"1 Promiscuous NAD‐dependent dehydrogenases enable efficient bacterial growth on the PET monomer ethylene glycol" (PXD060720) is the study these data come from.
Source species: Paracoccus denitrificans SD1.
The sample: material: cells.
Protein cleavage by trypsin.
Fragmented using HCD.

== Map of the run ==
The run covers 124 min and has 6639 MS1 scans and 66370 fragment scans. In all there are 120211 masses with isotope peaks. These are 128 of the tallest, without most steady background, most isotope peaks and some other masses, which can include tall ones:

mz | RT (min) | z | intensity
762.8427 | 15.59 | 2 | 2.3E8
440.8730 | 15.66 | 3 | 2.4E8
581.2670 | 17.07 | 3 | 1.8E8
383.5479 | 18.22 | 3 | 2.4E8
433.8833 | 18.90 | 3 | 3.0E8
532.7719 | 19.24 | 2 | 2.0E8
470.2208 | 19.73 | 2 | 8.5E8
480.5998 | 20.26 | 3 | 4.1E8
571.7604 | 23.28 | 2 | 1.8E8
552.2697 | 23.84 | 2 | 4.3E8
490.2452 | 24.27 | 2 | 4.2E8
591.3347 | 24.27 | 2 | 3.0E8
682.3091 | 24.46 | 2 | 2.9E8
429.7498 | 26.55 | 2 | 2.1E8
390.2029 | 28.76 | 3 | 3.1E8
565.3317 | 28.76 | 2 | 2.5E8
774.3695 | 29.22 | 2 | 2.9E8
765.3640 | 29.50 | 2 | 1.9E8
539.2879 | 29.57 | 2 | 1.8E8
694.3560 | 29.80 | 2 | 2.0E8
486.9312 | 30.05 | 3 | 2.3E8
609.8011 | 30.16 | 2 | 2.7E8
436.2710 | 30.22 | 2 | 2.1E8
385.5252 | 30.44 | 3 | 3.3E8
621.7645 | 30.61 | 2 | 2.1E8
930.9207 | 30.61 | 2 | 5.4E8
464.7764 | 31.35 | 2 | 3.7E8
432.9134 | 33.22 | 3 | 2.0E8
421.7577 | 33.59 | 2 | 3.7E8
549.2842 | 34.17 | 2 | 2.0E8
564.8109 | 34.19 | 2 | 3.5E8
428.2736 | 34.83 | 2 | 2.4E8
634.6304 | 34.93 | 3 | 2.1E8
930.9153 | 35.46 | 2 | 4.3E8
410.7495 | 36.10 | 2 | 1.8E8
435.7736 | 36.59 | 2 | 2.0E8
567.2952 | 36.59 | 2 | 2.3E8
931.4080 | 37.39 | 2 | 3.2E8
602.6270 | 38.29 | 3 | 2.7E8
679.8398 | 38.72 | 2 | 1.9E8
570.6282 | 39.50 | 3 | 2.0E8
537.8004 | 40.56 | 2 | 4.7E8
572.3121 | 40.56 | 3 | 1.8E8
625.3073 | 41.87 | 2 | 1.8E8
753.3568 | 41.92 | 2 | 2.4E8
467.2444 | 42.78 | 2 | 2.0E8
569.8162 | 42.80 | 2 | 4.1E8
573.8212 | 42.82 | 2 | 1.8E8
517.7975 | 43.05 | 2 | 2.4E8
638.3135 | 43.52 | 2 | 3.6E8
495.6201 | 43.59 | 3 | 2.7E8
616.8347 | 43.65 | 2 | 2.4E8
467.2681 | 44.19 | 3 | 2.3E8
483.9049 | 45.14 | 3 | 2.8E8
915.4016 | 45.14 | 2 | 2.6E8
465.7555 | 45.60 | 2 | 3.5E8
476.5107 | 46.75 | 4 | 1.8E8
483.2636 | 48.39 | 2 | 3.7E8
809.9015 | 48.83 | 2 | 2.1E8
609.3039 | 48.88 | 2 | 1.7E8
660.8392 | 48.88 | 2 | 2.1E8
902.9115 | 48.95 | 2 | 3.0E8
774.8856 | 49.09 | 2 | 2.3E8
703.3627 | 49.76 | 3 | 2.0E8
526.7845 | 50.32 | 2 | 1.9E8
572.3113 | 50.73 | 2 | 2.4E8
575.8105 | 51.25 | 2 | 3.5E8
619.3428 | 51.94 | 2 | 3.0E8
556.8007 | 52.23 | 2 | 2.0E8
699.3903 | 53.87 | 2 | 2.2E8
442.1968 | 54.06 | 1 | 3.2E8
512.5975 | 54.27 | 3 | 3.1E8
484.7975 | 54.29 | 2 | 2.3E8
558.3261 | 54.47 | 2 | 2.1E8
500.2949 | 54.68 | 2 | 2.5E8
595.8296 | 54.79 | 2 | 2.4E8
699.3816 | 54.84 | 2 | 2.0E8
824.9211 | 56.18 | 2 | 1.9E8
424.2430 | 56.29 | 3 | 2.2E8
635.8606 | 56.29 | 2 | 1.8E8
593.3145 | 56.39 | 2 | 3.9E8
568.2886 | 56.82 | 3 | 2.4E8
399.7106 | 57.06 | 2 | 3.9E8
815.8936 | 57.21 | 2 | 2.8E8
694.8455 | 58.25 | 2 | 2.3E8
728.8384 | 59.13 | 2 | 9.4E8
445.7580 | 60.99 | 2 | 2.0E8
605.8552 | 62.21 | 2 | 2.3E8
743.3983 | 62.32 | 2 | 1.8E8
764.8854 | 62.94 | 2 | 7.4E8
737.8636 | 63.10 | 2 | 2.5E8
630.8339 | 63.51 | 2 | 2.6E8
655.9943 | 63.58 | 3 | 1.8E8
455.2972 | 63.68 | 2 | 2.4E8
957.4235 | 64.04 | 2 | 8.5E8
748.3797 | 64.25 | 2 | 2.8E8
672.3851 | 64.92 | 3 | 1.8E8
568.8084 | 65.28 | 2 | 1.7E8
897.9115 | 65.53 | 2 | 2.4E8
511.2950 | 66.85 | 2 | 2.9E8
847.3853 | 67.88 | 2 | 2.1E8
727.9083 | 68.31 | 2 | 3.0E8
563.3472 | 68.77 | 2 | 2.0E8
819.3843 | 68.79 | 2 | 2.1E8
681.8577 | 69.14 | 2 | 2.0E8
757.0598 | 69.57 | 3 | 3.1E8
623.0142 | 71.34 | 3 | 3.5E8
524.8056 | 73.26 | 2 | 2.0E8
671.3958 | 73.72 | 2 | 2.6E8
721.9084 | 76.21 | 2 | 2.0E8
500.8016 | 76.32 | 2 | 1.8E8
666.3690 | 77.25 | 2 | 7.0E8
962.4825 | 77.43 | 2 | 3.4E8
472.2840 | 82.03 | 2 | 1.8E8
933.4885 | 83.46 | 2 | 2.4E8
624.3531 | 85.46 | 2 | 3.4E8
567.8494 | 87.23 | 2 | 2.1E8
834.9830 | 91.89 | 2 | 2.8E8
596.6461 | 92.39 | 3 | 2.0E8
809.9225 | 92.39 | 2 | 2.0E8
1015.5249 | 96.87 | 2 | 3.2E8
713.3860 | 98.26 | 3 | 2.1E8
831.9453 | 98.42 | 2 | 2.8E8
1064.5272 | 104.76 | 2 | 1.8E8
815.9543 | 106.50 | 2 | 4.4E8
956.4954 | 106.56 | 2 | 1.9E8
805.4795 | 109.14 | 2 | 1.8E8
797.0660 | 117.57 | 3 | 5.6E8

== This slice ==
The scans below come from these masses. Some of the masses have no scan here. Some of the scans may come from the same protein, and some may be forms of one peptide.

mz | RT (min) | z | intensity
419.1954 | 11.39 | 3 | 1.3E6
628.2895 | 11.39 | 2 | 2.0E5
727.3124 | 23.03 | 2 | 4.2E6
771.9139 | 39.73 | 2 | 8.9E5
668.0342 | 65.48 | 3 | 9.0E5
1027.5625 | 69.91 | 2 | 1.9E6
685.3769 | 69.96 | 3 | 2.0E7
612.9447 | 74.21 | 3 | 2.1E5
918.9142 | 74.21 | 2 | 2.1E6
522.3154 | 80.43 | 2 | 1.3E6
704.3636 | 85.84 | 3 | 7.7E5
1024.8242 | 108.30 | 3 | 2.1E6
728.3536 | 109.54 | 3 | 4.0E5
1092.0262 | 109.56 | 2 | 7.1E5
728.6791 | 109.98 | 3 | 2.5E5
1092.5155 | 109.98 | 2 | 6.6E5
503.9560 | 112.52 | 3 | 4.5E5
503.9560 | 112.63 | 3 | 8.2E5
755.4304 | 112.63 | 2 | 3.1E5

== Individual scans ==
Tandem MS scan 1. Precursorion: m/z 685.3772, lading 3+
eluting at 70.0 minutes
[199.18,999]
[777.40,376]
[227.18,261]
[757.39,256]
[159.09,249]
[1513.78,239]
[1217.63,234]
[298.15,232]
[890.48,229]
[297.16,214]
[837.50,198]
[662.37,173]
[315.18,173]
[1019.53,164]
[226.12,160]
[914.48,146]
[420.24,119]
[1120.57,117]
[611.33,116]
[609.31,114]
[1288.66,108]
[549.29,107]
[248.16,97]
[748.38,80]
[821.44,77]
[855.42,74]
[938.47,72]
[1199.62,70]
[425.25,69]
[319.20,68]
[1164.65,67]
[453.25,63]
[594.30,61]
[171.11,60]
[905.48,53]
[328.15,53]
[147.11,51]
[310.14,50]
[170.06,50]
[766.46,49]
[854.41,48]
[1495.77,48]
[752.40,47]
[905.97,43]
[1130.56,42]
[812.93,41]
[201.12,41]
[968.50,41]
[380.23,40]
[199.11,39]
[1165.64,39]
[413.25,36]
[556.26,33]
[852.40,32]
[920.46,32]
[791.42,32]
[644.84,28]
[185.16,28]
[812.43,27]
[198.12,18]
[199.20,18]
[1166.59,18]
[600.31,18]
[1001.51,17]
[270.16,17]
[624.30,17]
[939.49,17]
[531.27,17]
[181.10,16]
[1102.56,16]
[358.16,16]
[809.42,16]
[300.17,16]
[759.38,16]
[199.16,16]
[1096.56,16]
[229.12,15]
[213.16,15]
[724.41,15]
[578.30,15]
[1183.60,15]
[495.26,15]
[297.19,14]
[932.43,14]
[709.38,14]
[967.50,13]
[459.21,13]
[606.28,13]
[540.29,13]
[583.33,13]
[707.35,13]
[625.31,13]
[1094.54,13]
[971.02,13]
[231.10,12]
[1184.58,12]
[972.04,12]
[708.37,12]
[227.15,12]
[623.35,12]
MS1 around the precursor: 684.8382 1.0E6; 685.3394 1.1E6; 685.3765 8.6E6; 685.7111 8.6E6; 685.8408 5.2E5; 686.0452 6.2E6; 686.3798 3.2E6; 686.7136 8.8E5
What each peak is: {"147.11": "y1", "248.16": "y2", "319.20": "y3", "420.24": "y4", "549.29": "y5", "662.37": "y6", "777.40": "y7", "890.48": "y8", "1019.53": "y9", "1120.57": "y10", "1217.63": "y11", "609.31": "y11++", "1288.66": "y12", "644.84": "y12++", "1513.78": "y14", "757.39": "y14++", "821.44": "y15++", "914.48": "y16++", "971.02": "y17++", "227.18": "b2", "413.25": "b3", "766.46": "b6", "837.50": "b7", "1164.65": "b10", "531.27": "y5-H2O", "759.38": "y7-H2O", "1001.51": "y9-H2O", "1102.56": "y10-H2O", "1199.62": "y11-H2O", "600.31": "y11-H2O++", "1495.77": "y14-H2O", "748.38": "y14-H2O++", "812.43": "y15-H2O++", "812.93": "y15-NH3++", "905.48": "y16-H2O++", "905.97": "y16-NH3++", "809.42": "b14-NH3++", "199.18": "a2", "171.11": "int. PT-CO", "181.10": "int. PT-H2O", "198.12": "int. PQ-CO", "199.11": "int. PT", "201.12": "int. ID-CO", "226.12": "int. PQ", "229.12": "int. ID", "231.10": "int. TE", "297.16": "int. PQA", "300.17": "int. IW", "310.14": "int. PTE-H2O", "315.18": "int. WK", "328.15": "int. PTE", "358.16": "int. EID", "425.25": "int. KPQA", "459.21": "int. TEID", "495.26": "int. PQAPT", "540.29": "int. WKPQ", "556.26": "int. PTEID", "624.30": "int. PQAPTE", "159.09": "imm. W"}
Putative IDs:
  LIWKPQAPTEIDLETATK: 0.99
Source protein: Probable transcriptional regulatory protein Pden_1905 (Pden_1905, A1B3A6)
Another precursor seems to contribute: WSQIFEAGGFAR, 2+, precursor 684.84. Ions: y6 578.30, y7 707.35, y8 854.41, y9 967.50

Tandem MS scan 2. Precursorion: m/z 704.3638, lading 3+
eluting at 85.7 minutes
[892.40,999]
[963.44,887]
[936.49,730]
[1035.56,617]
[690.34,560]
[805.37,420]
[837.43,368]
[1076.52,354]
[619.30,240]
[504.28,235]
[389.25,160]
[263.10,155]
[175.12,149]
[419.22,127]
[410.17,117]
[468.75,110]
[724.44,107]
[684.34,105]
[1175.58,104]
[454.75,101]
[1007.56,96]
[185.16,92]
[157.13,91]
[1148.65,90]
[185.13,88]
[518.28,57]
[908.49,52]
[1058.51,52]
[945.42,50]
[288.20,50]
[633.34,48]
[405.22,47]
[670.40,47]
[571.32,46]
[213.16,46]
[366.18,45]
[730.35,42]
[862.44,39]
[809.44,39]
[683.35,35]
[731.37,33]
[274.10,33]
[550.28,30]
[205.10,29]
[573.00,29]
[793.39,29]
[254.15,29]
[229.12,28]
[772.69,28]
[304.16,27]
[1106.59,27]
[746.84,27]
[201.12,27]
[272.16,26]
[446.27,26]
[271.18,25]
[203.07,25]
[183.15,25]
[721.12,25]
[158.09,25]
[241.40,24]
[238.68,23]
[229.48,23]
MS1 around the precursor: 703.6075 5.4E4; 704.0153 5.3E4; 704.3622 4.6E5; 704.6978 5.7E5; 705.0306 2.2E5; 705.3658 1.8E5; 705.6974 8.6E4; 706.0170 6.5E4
What each peak is: {"175.12": "y1", "288.20": "y2", "389.25": "y3", "504.28": "y4", "619.30": "y5", "690.34": "y6", "805.37": "y7", "892.40": "y8", "963.44": "y9", "1076.52": "y10", "1175.58": "y11", "229.12": "b2", "366.18": "b3", "633.34": "b6", "837.43": "b8", "419.22": "b8++", "936.49": "b9", "468.75": "b9++", "1035.56": "b10", "518.28": "b10++", "1148.65": "b11", "158.09": "y1-NH3", "271.18": "y2-NH3", "945.42": "y9-H2O", "1058.51": "y10-H2O", "731.37": "y14-NH3++", "201.12": "a2", "908.49": "a9", "157.13": "int. LA-CO", "185.13": "int. LA", "185.16": "int. VL-CO", "203.07": "int. SD", "205.10": "int. GF", "213.16": "int. VL", "254.15": "int. LAS-H2O", "272.16": "int. LAS", "274.10": "int. ASD", "304.16": "int. GFV", "571.32": "int. PGIGFV"}
Putative IDs:
  LDHPGIGFVVLASDADDTLR: 0.99
Source protein: Transcriptional regulator, LysR family (Pden_4750, A1BBB7)

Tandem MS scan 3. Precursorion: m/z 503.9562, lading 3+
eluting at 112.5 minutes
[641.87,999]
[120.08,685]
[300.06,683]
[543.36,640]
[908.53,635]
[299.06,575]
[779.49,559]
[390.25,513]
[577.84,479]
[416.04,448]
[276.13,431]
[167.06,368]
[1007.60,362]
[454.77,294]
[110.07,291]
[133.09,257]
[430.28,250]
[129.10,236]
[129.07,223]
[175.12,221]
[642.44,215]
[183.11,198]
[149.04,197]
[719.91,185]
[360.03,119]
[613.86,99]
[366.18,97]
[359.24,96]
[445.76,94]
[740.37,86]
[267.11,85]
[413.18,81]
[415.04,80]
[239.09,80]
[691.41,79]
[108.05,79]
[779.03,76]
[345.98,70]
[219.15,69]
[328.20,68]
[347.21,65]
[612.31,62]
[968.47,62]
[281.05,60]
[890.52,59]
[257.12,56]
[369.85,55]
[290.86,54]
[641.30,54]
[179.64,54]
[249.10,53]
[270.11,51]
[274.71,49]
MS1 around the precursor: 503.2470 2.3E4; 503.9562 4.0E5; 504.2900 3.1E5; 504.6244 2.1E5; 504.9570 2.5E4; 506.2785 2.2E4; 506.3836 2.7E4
What each peak is: {"175.12": "y1", "359.24": "y3", "430.28": "y4", "543.36": "y5", "779.49": "y7", "390.25": "y7++", "908.53": "y8", "454.77": "y8++", "1007.60": "y9", "577.84": "y10++", "641.87": "y12++", "691.41": "y13++", "719.91": "y14++", "129.07": "b2", "890.52": "y8-H2O", "445.76": "y8-H2O++", "249.10": "int. EH-H2O", "267.11": "int. EH", "276.13": "int. GAF", "366.18": "int. VEH", "110.07": "imm. H", "120.08": "imm. F"}
Putative IDs:
  AGVGAFVEHVLAALR: 0.99
Source protein: Transcriptional regulator, LysR family (Pden_4750, A1BBB7)

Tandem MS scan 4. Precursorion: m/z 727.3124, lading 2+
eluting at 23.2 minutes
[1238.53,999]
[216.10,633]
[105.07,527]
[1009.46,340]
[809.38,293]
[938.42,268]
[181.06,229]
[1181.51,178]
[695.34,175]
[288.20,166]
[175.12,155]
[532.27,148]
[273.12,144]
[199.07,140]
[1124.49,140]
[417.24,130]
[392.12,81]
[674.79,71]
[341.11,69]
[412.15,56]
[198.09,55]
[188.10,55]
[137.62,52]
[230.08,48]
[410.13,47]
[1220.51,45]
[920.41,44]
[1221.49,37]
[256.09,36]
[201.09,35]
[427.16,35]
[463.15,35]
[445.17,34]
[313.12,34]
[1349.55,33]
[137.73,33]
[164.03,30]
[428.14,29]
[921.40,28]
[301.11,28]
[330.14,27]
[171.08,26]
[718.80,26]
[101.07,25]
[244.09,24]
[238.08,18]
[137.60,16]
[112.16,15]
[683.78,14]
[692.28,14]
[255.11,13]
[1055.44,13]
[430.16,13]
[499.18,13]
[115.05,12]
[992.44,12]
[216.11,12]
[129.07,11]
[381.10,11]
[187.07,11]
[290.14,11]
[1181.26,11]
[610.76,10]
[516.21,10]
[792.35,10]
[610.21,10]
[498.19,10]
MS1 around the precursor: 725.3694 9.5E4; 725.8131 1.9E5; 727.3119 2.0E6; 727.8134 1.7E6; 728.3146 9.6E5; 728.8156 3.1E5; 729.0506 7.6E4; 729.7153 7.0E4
What each peak is: {"175.12": "y1", "288.20": "y2", "417.24": "y3", "532.27": "y4", "695.34": "y5", "809.38": "y6", "938.42": "y7", "1009.46": "y8", "1124.49": "y9", "1181.51": "y10", "1238.53": "y11", "216.10": "b2", "273.12": "b3", "330.14": "b4", "445.17": "b5", "516.21": "b6", "792.35": "y6-NH3", "920.41": "y7-H2O", "921.40": "y7-NH3", "992.44": "y8-NH3", "1220.51": "y11-H2O", "1221.49": "y11-NH3", "610.76": "y11-H2O++", "1349.55": "y12-NH3", "674.79": "y12-H2O++", "198.09": "b2-H2O", "199.07": "b2-NH3", "255.11": "b3-H2O", "256.09": "b3-NH3", "313.12": "b4-NH3", "427.16": "b5-H2O", "428.14": "b5-NH3", "498.19": "b6-H2O", "499.18": "b6-NH3", "188.10": "a2", "718.80": "precursor-NH3++", "115.05": "int. GG", "187.07": "int. DA", "201.09": "int. AE", "230.08": "int. GGD", "244.09": "int. EN", "301.11": "int. GGDA", "430.16": "int. DAEN", "101.07": "imm. Q"}
Putative IDs:
  SQGGDAENYDEIR: 0.99
Source protein: Probable transcriptional regulatory protein Pden_1905 (Pden_1905, A1B3A6)

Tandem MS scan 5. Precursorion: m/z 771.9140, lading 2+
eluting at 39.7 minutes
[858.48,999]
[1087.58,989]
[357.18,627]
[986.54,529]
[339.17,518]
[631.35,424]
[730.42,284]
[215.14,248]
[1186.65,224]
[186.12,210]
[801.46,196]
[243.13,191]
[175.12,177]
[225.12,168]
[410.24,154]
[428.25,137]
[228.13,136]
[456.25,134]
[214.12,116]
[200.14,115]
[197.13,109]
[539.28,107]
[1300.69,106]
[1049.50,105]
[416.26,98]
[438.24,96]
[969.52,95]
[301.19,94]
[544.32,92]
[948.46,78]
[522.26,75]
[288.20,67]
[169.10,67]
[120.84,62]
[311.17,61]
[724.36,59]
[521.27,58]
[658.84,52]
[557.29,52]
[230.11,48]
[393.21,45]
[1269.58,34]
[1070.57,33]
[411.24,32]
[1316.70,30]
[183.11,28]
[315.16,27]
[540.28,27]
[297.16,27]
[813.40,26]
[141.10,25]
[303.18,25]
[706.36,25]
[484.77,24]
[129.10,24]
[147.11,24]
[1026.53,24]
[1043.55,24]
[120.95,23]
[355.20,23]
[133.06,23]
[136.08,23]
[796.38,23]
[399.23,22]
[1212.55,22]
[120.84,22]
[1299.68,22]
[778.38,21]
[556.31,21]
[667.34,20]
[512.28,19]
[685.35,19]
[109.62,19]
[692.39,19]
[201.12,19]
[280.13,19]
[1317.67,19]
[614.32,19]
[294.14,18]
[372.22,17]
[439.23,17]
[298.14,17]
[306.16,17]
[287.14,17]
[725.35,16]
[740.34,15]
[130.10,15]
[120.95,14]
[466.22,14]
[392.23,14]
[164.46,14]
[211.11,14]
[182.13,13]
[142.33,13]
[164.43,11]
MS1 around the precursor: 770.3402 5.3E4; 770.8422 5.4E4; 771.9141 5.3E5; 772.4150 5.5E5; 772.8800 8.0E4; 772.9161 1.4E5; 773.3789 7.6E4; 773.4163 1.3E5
What each peak is: {"175.12": "y1", "288.20": "y2", "416.26": "y3", "544.32": "y4", "631.35": "y5", "730.42": "y6", "801.46": "y7", "858.48": "y8", "986.54": "y9", "1087.58": "y10", "1186.65": "y11", "1300.69": "y12", "243.13": "b2", "357.18": "b3", "456.25": "b4", "557.29": "b5", "685.35": "b6", "813.40": "b8", "399.23": "y3-NH3", "614.32": "y5-NH3", "392.23": "y7-H2O++", "484.77": "y9-H2O++", "1070.57": "y10-NH3", "225.12": "b2-H2O", "339.17": "b3-H2O", "438.24": "b4-H2O", "539.28": "b5-H2O", "667.34": "b6-H2O", "724.36": "b7-H2O", "725.35": "b7-NH3", "796.38": "b8-NH3", "215.14": "a2", "428.25": "a4", "183.11": "int. VT-H2O", "186.12": "int. NV-CO", "200.14": "int. LN-CO", "201.12": "int. VT", "214.12": "int. NV", "228.13": "int. LN", "230.11": "int. TQ", "287.14": "int. TQG", "297.16": "int. NVT-H2O", "315.16": "int. NVT"}
Putative IDs:
  ELNVTQGAVSQQIR: 0.99
Source protein: Transcriptional regulator, LysR family (Pden_4750, A1BBB7)
Another precursor seems to contribute: AAMGYTGNATVAEMR, 2+, precursor 771.85. Ions: y2 306.16, y6 706.36, y9 948.46, y10 1049.50, y12 1269.58

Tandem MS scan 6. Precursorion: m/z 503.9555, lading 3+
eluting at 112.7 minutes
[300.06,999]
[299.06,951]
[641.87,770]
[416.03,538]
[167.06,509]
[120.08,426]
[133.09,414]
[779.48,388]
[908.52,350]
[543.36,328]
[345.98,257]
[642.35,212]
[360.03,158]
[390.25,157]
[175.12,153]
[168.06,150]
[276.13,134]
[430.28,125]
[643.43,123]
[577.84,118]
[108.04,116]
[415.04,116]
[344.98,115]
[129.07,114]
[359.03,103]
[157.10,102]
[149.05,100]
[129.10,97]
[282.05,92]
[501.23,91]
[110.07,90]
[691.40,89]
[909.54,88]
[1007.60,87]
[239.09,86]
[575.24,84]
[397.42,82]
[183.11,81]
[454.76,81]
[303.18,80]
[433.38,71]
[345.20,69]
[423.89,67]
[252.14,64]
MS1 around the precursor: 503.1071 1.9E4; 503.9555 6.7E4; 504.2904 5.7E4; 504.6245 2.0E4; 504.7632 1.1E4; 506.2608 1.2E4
Same precursor as scan 3 and at about the same time. The peaks in common include that scan's y7, y7++, y8, y8++, y9, y10++, y12++ and y13++.
What each peak is: {"175.12": "y1", "430.28": "y4", "543.36": "y5", "779.48": "y7", "390.25": "y7++", "908.52": "y8", "454.76": "y8++", "1007.60": "y9", "577.84": "y10++", "641.87": "y12++", "691.40": "y13++", "129.07": "b2", "276.13": "int. GAF", "110.07": "imm. H", "120.08": "imm. F"}
Putative IDs:
  AGVGAFVEHVLAALR: 0.99
Source protein: Transcriptional regulator, LysR family (Pden_4750, A1BBB7)

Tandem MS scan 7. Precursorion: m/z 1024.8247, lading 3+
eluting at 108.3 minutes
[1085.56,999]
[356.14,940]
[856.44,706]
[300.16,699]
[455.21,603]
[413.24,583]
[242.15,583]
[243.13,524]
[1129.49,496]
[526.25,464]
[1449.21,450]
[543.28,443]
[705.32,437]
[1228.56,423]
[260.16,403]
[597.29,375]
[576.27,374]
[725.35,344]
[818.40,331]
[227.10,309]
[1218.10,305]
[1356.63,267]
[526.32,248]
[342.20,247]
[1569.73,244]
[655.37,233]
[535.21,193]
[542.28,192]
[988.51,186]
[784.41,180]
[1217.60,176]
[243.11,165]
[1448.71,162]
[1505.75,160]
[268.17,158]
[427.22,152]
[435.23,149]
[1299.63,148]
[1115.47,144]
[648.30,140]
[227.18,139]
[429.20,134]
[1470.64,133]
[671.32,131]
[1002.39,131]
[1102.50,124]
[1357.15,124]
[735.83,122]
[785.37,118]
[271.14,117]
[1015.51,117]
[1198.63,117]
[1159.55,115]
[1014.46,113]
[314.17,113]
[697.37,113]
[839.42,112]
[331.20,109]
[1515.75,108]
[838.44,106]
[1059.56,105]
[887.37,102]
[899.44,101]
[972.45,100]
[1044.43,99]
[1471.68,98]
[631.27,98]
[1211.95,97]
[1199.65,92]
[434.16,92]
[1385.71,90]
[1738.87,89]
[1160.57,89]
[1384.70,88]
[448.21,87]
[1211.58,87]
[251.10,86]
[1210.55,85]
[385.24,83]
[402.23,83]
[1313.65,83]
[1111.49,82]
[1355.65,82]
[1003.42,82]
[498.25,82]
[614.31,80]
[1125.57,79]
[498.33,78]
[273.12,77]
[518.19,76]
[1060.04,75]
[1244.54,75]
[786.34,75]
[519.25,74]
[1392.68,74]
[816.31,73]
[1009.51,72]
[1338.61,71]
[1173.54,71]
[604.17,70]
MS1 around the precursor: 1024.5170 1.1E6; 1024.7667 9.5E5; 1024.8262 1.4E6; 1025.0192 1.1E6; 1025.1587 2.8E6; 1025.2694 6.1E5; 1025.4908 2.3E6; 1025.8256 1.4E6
What each peak is: {"260.16": "y2", "331.20": "y3", "402.23": "y4", "856.44": "y8", "227.18": "b2", "342.20": "b3", "413.24": "b4", "526.32": "b5", "655.37": "b6", "784.41": "b7", "899.44": "b8", "1014.46": "b9", "1129.49": "b10", "1228.56": "b11", "1356.63": "b12", "1470.64": "b13", "1569.73": "b14", "242.15": "y2-H2O", "243.13": "y2-NH3", "314.17": "y3-NH3", "838.44": "y8-H2O", "839.42": "y8-NH3", "1111.49": "b10-H2O", "1210.55": "b11-H2O", "1338.61": "b12-H2O", "385.24": "a4", "498.33": "a5", "271.14": "int. AAQ", "273.12": "int. TGN", "300.16": "int. IDA", "356.14": "int. PEE", "429.20": "int. DALE", "434.16": "int. GNFD", "455.21": "int. DIPE", "526.25": "int. PEEVA", "597.29": "int. PEEVAA"}
Putative IDs:
  LIDALEEDDDVQNVTGNFDIPEEVAAQL: 0.99
Source protein: Probable transcriptional regulatory protein Pden_1905 (Pden_1905, A1B3A6)

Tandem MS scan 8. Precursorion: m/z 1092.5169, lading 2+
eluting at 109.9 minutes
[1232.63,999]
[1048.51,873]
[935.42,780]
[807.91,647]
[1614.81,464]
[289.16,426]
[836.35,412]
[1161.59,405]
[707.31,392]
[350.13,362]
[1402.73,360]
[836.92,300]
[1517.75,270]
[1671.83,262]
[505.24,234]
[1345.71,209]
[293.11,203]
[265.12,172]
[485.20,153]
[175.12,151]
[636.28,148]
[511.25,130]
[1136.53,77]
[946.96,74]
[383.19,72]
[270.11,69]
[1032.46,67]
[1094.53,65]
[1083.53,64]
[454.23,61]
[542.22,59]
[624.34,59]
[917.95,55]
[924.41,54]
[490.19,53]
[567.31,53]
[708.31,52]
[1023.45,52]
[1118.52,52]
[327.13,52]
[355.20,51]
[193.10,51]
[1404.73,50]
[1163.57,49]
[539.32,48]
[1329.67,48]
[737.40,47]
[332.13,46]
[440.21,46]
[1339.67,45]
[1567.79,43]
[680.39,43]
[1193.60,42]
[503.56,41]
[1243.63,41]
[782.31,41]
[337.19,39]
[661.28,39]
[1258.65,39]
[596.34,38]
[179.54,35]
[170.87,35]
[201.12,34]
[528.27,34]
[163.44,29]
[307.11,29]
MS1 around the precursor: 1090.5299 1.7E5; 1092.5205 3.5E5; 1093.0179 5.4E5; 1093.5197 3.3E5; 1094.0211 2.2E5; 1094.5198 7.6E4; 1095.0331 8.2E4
What each peak is: {"175.12": "y1", "289.16": "y2", "505.24": "y4", "636.28": "y5", "707.31": "y6", "836.35": "y7", "935.42": "y8", "1048.51": "y9", "1161.59": "y10", "1232.63": "y11", "1345.71": "y12", "1402.73": "y13", "1517.75": "y14", "1614.81": "y15", "807.91": "y15++", "1671.83": "y16", "917.95": "y17++", "293.11": "b2", "350.13": "b3", "1023.45": "b10", "1136.53": "b11", "332.13": "b3-H2O", "1118.52": "b11-H2O", "265.12": "a2", "270.11": "int. GPN(deam)", "327.13": "int. GPN(deam)G", "383.19": "int. PN(deam)GI", "454.23": "int. PN(deam)GIA", "567.31": "int. PN(deam)GIAI"}
Putative IDs:
  YEGYGPN(deam)GIAIIVEAMTDNR: 0.99
Source protein: Probable transcriptional regulatory protein Pden_1905 (Pden_1905, A1B3A6)

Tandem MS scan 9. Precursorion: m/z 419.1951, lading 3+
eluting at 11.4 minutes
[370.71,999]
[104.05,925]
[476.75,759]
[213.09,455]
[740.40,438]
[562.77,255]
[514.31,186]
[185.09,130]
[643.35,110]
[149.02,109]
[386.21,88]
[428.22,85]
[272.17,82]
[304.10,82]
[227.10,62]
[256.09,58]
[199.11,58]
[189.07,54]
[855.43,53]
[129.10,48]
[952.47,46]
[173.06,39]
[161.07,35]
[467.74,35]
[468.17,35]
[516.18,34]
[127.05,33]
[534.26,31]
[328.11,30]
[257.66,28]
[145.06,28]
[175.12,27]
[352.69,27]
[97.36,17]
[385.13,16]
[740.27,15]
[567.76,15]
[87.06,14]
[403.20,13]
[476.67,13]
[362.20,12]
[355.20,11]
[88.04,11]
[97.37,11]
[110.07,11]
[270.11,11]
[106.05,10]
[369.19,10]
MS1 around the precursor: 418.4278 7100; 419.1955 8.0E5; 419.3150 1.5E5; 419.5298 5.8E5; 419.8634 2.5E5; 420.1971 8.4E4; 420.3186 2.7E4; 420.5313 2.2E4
What each peak is: {"175.12": "y1", "272.17": "y2", "386.21": "y3", "514.31": "y4", "257.66": "y4++", "643.35": "y5", "740.40": "y6", "370.71": "y6++", "855.43": "y7", "428.22": "y7++", "476.75": "y8++", "534.26": "y9++", "562.77": "y10++", "189.07": "b2", "304.10": "b3", "516.18": "b5", "369.19": "y3-NH3", "362.20": "y6-NH3++", "467.74": "y8-H2O++", "161.07": "a2", "145.06": "int. GD-CO", "173.06": "int. GD", "185.09": "int. DP-CO", "199.11": "int. PE-CO", "213.09": "int. DP", "227.10": "int. PE", "270.11": "int. GDP", "328.11": "int. DPD", "355.20": "int. PEK", "385.13": "int. GDPD", "87.06": "imm. N", "88.04": "imm. D", "104.05": "imm. M"}
Putative IDs:
  MGDPDPEKNPR: 0.99
Source protein: Probable transcriptional regulatory protein Pden_1905 (Pden_1905, A1B3A6)

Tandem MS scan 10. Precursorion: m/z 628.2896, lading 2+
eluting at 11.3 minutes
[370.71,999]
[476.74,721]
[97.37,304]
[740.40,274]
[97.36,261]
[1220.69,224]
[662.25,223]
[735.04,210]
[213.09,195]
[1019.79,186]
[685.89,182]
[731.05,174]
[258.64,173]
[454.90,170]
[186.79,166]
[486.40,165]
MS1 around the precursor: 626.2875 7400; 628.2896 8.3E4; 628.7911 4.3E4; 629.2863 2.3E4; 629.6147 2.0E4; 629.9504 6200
The same neutral mass as scan 9, at another charge and at about the same time. The peaks in common include that scan's y6, y6++ and y8++.
What each peak is: {"740.40": "y6", "370.71": "y6++", "476.74": "y8++", "213.09": "int. DP"}
Putative IDs:
  MGDPDPEKNPR: 0.60
Source protein: Probable transcriptional regulatory protein Pden_1905 (Pden_1905, A1B3A6), if the peptide is right

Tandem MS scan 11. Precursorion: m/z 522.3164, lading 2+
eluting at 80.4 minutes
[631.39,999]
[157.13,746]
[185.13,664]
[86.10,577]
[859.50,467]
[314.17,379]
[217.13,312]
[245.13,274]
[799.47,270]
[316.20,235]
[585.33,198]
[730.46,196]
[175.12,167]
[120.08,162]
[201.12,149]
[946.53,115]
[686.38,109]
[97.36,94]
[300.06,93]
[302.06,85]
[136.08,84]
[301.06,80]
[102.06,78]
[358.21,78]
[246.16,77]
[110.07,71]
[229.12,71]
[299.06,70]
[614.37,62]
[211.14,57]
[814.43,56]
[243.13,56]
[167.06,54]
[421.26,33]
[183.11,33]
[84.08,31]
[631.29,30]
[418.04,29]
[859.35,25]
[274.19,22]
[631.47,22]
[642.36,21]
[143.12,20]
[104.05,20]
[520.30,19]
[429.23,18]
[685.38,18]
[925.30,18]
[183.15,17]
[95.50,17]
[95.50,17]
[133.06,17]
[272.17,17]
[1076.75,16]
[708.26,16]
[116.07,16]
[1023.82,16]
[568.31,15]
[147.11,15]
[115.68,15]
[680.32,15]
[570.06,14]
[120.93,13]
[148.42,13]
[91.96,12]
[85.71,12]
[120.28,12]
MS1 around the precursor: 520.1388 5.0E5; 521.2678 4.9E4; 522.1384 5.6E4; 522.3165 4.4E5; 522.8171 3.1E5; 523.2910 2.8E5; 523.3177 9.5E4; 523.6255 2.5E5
What each peak is: {"175.12": "y1", "274.19": "y2", "421.26": "y3", "631.39": "y5", "316.20": "y5++", "730.46": "y6", "859.50": "y7", "185.13": "b2", "314.17": "b3", "614.37": "y5-NH3", "157.13": "a2", "183.15": "int. PL-CO", "201.12": "int. EV-CO", "211.14": "int. PL", "229.12": "int. EV", "243.13": "int. LE", "358.21": "int. PLF", "86.10": "imm. L/I", "102.06": "imm. E", "120.08": "imm. F"}
Putative IDs:
  ALEVPLFVR: 0.99
Source protein: Transcriptional regulator, LysR family (Pden_4750, A1BBB7)

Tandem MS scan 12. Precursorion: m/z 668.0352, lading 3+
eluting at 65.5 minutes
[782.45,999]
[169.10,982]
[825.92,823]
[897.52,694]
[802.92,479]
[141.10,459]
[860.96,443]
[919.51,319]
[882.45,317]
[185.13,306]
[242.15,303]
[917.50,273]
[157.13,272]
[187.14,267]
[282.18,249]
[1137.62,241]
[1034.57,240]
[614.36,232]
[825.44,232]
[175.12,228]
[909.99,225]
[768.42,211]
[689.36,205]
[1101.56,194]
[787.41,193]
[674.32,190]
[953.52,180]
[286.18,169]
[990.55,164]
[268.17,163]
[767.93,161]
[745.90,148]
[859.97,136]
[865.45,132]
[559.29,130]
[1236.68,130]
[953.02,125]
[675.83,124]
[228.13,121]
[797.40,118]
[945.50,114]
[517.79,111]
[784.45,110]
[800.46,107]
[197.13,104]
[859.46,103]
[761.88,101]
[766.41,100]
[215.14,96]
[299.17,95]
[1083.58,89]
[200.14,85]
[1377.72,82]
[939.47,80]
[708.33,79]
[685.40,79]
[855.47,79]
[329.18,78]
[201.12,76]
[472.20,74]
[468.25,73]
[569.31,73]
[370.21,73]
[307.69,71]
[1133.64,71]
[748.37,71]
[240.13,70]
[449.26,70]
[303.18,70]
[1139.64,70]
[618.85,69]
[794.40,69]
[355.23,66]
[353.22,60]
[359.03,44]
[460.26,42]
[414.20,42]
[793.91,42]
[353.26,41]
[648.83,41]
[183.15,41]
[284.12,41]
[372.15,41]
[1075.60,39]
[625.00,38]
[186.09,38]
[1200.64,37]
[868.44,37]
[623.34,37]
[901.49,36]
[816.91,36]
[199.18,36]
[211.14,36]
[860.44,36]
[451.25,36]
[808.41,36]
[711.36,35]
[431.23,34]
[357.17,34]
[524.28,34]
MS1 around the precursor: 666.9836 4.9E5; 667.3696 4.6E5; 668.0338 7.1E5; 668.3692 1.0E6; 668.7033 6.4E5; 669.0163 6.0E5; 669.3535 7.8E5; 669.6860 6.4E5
What each peak is: {"175.12": "y1", "303.18": "y3", "614.36": "y6", "307.69": "y6++", "685.40": "y7", "782.45": "y8", "919.51": "y9", "460.26": "y9++", "990.55": "y10", "1137.62": "y11", "569.31": "y11++", "1236.68": "y12", "618.85": "y12++", "767.93": "y15++", "825.44": "y16++", "860.96": "y17++", "917.50": "y18++", "953.02": "y19++", "169.10": "b2", "282.18": "b3", "353.22": "b4", "468.25": "b5", "766.41": "b8", "1083.58": "b11", "299.17": "y6-NH3++", "901.49": "y9-H2O", "451.25": "y9-H2O++", "141.10": "a2", "268.17": "int. ITA-H2O", "286.18": "int. ITA", "357.17": "int. IADG", "372.15": "int. ADGQ", "414.20": "int. DGQL", "953.52": "y19++ iso1"}
Putative IDs:
  PAIADGQLVFAHPAPITAGR: 0.99
Source protein: Transcriptional regulator, LysR family (Pden_4750, A1BBB7)

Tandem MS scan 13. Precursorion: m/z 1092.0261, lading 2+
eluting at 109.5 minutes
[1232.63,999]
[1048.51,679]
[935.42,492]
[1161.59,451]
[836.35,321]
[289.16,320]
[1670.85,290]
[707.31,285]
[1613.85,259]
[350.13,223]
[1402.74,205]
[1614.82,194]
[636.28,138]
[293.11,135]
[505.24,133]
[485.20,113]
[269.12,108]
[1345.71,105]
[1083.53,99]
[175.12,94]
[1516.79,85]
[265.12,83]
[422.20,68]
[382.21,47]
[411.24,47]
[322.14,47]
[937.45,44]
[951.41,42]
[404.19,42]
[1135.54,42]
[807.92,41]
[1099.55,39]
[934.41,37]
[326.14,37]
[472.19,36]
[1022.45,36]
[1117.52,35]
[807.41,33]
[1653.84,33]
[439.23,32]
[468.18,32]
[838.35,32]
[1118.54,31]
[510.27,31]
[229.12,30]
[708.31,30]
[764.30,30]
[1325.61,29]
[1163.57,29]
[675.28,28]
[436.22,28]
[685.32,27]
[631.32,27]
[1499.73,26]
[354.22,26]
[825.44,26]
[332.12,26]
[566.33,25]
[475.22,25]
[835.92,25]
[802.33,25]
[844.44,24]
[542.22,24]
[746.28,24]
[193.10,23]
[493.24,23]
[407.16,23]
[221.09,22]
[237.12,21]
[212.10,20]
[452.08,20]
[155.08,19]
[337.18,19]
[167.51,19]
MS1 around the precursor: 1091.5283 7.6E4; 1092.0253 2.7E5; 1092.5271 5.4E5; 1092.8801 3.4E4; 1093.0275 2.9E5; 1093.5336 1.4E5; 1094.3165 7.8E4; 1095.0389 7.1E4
Relative to scan 8, this peptide measures about 0.98 Da lighter. Recurring here: scan 8's y6, y7, y8, y9, y10, y11, y12 and y13. Shifted by that mass, divided by the ion's charge: scan 8's b10 to 1022.45, b11 to 1135.54, y14 to 1516.79, y15 to 1613.85, y15++ to 807.41.
What each peak is: {"175.12": "y1", "289.16": "y2", "404.19": "y3", "505.24": "y4", "636.28": "y5", "707.31": "y6", "836.35": "y7", "935.42": "y8", "1048.51": "y9", "1161.59": "y10", "1232.63": "y11", "1345.71": "y12", "1402.74": "y13", "1516.79": "y14", "1613.85": "y15", "807.41": "y15++", "1670.85": "y16", "835.92": "y16++", "293.11": "b2", "350.13": "b3", "838.35": "b8", "951.41": "b9", "1022.45": "b10", "1135.54": "b11", "1499.73": "y14-NH3", "1653.84": "y16-NH3", "937.45": "y18-NH3++", "332.12": "b3-H2O", "934.41": "b9-NH3", "1117.52": "b11-H2O", "265.12": "a2", "322.14": "a3", "1083.53": "precursor-NH3++", "155.08": "int. GP", "193.10": "int. GY-CO", "212.10": "int. PN", "221.09": "int. GY", "229.12": "int. VE", "269.12": "int. GPN", "326.14": "int. GPNG", "382.21": "int. PNGI", "407.16": "int. EGYG", "566.33": "int. PNGIAI", "807.92": "y15++ iso1"}
Putative IDs:
  YEGYGPNGIAIIVEAMTDNR: 0.99
Source protein: Probable transcriptional regulatory protein Pden_1905 (Pden_1905, A1B3A6)

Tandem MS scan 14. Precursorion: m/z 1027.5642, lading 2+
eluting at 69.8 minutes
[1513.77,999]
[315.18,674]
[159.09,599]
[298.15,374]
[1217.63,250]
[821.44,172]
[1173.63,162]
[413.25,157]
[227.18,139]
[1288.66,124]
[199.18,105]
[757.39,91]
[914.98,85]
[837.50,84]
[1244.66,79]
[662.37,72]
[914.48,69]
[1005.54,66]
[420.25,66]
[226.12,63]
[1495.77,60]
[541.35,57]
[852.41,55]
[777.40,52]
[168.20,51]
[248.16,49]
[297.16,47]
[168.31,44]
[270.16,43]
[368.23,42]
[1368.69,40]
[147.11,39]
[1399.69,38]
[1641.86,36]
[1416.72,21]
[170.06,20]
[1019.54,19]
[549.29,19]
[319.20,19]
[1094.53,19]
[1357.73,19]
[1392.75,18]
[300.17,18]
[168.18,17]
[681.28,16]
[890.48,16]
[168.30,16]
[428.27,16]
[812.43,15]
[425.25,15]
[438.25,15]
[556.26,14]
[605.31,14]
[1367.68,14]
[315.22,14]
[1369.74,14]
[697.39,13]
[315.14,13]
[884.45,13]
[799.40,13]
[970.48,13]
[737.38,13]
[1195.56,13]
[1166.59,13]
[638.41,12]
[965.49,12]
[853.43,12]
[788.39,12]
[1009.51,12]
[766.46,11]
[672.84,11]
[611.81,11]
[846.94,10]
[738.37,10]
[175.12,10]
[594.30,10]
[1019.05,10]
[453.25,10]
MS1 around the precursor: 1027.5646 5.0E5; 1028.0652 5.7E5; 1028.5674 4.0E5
The same neutral mass as scan 1, at another charge and at about the same time. Shared peaks include that scan's y7, y8, y11, y12, y14, y14++, y15++ and y16++.
What each peak is: {"147.11": "y1", "248.16": "y2", "319.20": "y3", "420.25": "y4", "549.29": "y5", "662.37": "y6", "777.40": "y7", "890.48": "y8", "1217.63": "y11", "1288.66": "y12", "1416.72": "y13", "1513.77": "y14", "757.39": "y14++", "1641.86": "y15", "821.44": "y15++", "914.48": "y16++", "227.18": "b2", "413.25": "b3", "541.35": "b4", "638.41": "b5", "766.46": "b6", "837.50": "b7", "1392.75": "b12", "1399.69": "y13-NH3", "1495.77": "y14-H2O", "812.43": "y15-H2O++", "199.18": "a2", "1019.05": "precursor-NH3++", "226.12": "int. PQ", "297.16": "int. PQA", "300.17": "int. IW", "315.18": "int. WK", "425.25": "int. KPQA", "428.27": "int. IWK", "556.26": "int. PTEID", "159.09": "imm. W", "914.98": "y16++ iso1", "1019.54": "precursor-NH3++ iso1"}
Putative IDs:
  LIWKPQAPTEIDLETATK: 0.99
Source protein: Probable transcriptional regulatory protein Pden_1905 (Pden_1905, A1B3A6)

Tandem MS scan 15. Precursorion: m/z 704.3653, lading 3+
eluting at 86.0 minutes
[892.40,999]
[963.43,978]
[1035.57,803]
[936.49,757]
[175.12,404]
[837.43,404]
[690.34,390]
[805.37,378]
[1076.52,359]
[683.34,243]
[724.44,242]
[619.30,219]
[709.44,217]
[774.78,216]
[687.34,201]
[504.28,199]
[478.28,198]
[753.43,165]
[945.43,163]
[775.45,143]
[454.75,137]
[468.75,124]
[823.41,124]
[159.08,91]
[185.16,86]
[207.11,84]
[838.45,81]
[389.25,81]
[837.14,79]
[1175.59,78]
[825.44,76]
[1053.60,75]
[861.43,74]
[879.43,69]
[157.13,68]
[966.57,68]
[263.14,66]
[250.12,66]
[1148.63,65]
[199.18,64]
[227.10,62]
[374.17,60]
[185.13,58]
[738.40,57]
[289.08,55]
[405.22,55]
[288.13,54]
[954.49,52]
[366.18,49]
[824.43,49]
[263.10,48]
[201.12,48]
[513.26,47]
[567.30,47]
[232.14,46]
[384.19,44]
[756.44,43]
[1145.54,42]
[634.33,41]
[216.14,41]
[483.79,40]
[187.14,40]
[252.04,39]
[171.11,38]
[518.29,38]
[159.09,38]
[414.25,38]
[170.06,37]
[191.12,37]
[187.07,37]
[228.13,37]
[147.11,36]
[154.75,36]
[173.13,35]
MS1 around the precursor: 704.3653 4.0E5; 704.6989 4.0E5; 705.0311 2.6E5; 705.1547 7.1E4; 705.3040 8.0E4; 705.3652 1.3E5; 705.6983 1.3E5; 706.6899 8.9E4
Same precursor as scan 2 and at about the same time. The peaks in common include that scan's y4, y5, y6, y7, y8, y9, y10 and y11.
What each peak is: {"175.12": "y1", "389.25": "y3", "504.28": "y4", "619.30": "y5", "690.34": "y6", "805.37": "y7", "892.40": "y8", "963.43": "y9", "1076.52": "y10", "1175.59": "y11", "366.18": "b3", "837.43": "b8", "936.49": "b9", "468.75": "b9++", "1035.57": "b10", "518.29": "b10++", "945.43": "y9-H2O", "201.12": "a2", "157.13": "int. LA-CO", "159.08": "int. AS", "171.11": "int. GI", "185.13": "int. LA", "187.07": "int. DA", "228.13": "int. GIG"}
Putative IDs:
  LDHPGIGFVVLASDADDTLR: 0.99
Source protein: Transcriptional regulator, LysR family (Pden_4750, A1BBB7)

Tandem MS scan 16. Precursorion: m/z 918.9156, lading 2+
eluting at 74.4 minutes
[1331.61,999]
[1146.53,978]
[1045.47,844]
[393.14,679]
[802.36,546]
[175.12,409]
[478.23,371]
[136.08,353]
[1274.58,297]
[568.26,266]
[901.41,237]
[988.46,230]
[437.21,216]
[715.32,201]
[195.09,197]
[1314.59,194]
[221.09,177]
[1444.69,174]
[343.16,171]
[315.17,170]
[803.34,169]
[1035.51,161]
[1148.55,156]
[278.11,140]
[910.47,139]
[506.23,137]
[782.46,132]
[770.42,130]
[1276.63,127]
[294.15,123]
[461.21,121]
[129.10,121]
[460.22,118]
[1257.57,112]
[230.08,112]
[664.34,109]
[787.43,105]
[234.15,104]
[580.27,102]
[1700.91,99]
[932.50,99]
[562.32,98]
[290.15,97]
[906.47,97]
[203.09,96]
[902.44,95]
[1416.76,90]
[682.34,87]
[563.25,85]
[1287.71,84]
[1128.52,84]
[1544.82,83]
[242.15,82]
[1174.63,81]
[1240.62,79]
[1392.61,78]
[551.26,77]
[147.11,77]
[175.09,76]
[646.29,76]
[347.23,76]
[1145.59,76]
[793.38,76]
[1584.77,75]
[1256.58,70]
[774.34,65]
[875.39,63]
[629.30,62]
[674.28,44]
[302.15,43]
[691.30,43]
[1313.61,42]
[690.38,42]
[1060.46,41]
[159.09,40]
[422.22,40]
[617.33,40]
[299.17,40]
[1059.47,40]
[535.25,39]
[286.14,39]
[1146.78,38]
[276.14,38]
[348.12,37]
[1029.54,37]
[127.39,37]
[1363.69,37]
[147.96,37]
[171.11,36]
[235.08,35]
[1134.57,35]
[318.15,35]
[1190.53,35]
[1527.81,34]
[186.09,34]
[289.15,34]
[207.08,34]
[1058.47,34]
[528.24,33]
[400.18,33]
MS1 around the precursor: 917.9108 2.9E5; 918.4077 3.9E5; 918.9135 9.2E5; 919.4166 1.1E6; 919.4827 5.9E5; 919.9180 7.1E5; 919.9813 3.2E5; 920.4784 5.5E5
What each peak is: {"175.12": "y1", "290.15": "y2", "437.21": "y3", "568.26": "y4", "715.32": "y5", "802.36": "y6", "988.46": "y8", "1045.47": "y9", "1146.53": "y10", "1274.58": "y11", "1331.61": "y12", "1444.69": "y13", "221.09": "b2", "278.11": "b3", "393.14": "b4", "506.23": "b5", "563.25": "b6", "691.30": "b7", "1128.52": "y10-H2O", "1256.58": "y11-H2O", "1257.57": "y11-NH3", "1313.61": "y12-H2O", "1314.59": "y12-NH3", "203.09": "b2-H2O", "674.28": "b7-NH3", "774.34": "b8-H2O", "478.23": "a5", "535.25": "a6", "171.11": "int. LG", "186.09": "int. GQ", "230.08": "int. GGD", "286.14": "int. GDL", "299.17": "int. LGQ", "343.16": "int. GGDL", "136.08": "imm. Y"}
Putative IDs:
  YGGDLGQTGSVSFMFDR: 0.99
Source protein: Probable transcriptional regulatory protein Pden_1905 (Pden_1905, A1B3A6)

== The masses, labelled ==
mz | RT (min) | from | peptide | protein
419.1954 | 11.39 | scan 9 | MGDPDPEKNPR | Pden_1905
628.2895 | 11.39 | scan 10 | MGDPDPEKNPR (uncertain) | Pden_1905, if the peptide is right
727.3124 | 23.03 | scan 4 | SQGGDAENYDEIR | Pden_1905
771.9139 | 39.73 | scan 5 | ELNVTQGAVSQQIR | Transcriptional regulator, LysR family (A1BBB7)
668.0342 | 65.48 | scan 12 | PAIADGQLVFAHPAPITAGR | Transcriptional regulator, LysR family (A1BBB7)
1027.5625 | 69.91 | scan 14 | LIWKPQAPTEIDLETATK | Pden_1905
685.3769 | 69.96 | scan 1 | LIWKPQAPTEIDLETATK | Pden_1905
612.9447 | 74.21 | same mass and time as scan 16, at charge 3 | YGGDLGQTGSVSFMFDR | Pden_1905
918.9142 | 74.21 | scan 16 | YGGDLGQTGSVSFMFDR | Pden_1905
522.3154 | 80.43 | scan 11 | ALEVPLFVR | Transcriptional regulator, LysR family (A1BBB7)
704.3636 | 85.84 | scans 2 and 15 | LDHPGIGFVVLASDADDTLR | Transcriptional regulator, LysR family (A1BBB7)
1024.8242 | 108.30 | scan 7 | LIDALEEDDDVQNVTGNFDIPEEVAAQL | Pden_1905
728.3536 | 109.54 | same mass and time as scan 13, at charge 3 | YEGYGPNGIAIIVEAMTDNR | Pden_1905
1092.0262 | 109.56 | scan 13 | YEGYGPNGIAIIVEAMTDNR | Pden_1905
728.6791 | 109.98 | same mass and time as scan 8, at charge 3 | YEGYGPN(deam)GIAIIVEAMTDNR | Pden_1905
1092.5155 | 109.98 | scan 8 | YEGYGPN(deam)GIAIIVEAMTDNR | Pden_1905
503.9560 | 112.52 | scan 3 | AGVGAFVEHVLAALR | Transcriptional regulator, LysR family (A1BBB7)
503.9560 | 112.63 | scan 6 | AGVGAFVEHVLAALR | Transcriptional regulator, LysR family (A1BBB7)
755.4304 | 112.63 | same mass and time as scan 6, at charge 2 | AGVGAFVEHVLAALR | Transcriptional regulator, LysR family (A1BBB7)

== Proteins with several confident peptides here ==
- Scans 1, 4, 7, 8, 9, 13, 14 and 16: 6 peptides of Probable transcriptional regulatory protein Pden_1905 (Pden_1905, A1B3A6). These scans cover residues 38-48, 73-105, 119-135, 198-215 and 219-246 of its 246 residues. Scan 10 may belong here too.
- Scans 2, 3, 5, 6, 11, 12 and 15: 5 peptides of Transcriptional regulator, LysR family (Pden_4750, A1BBB7). These scans cover residues 44-57, 62-70, 133-152, 274-293 and 307-321 of its 326 residues.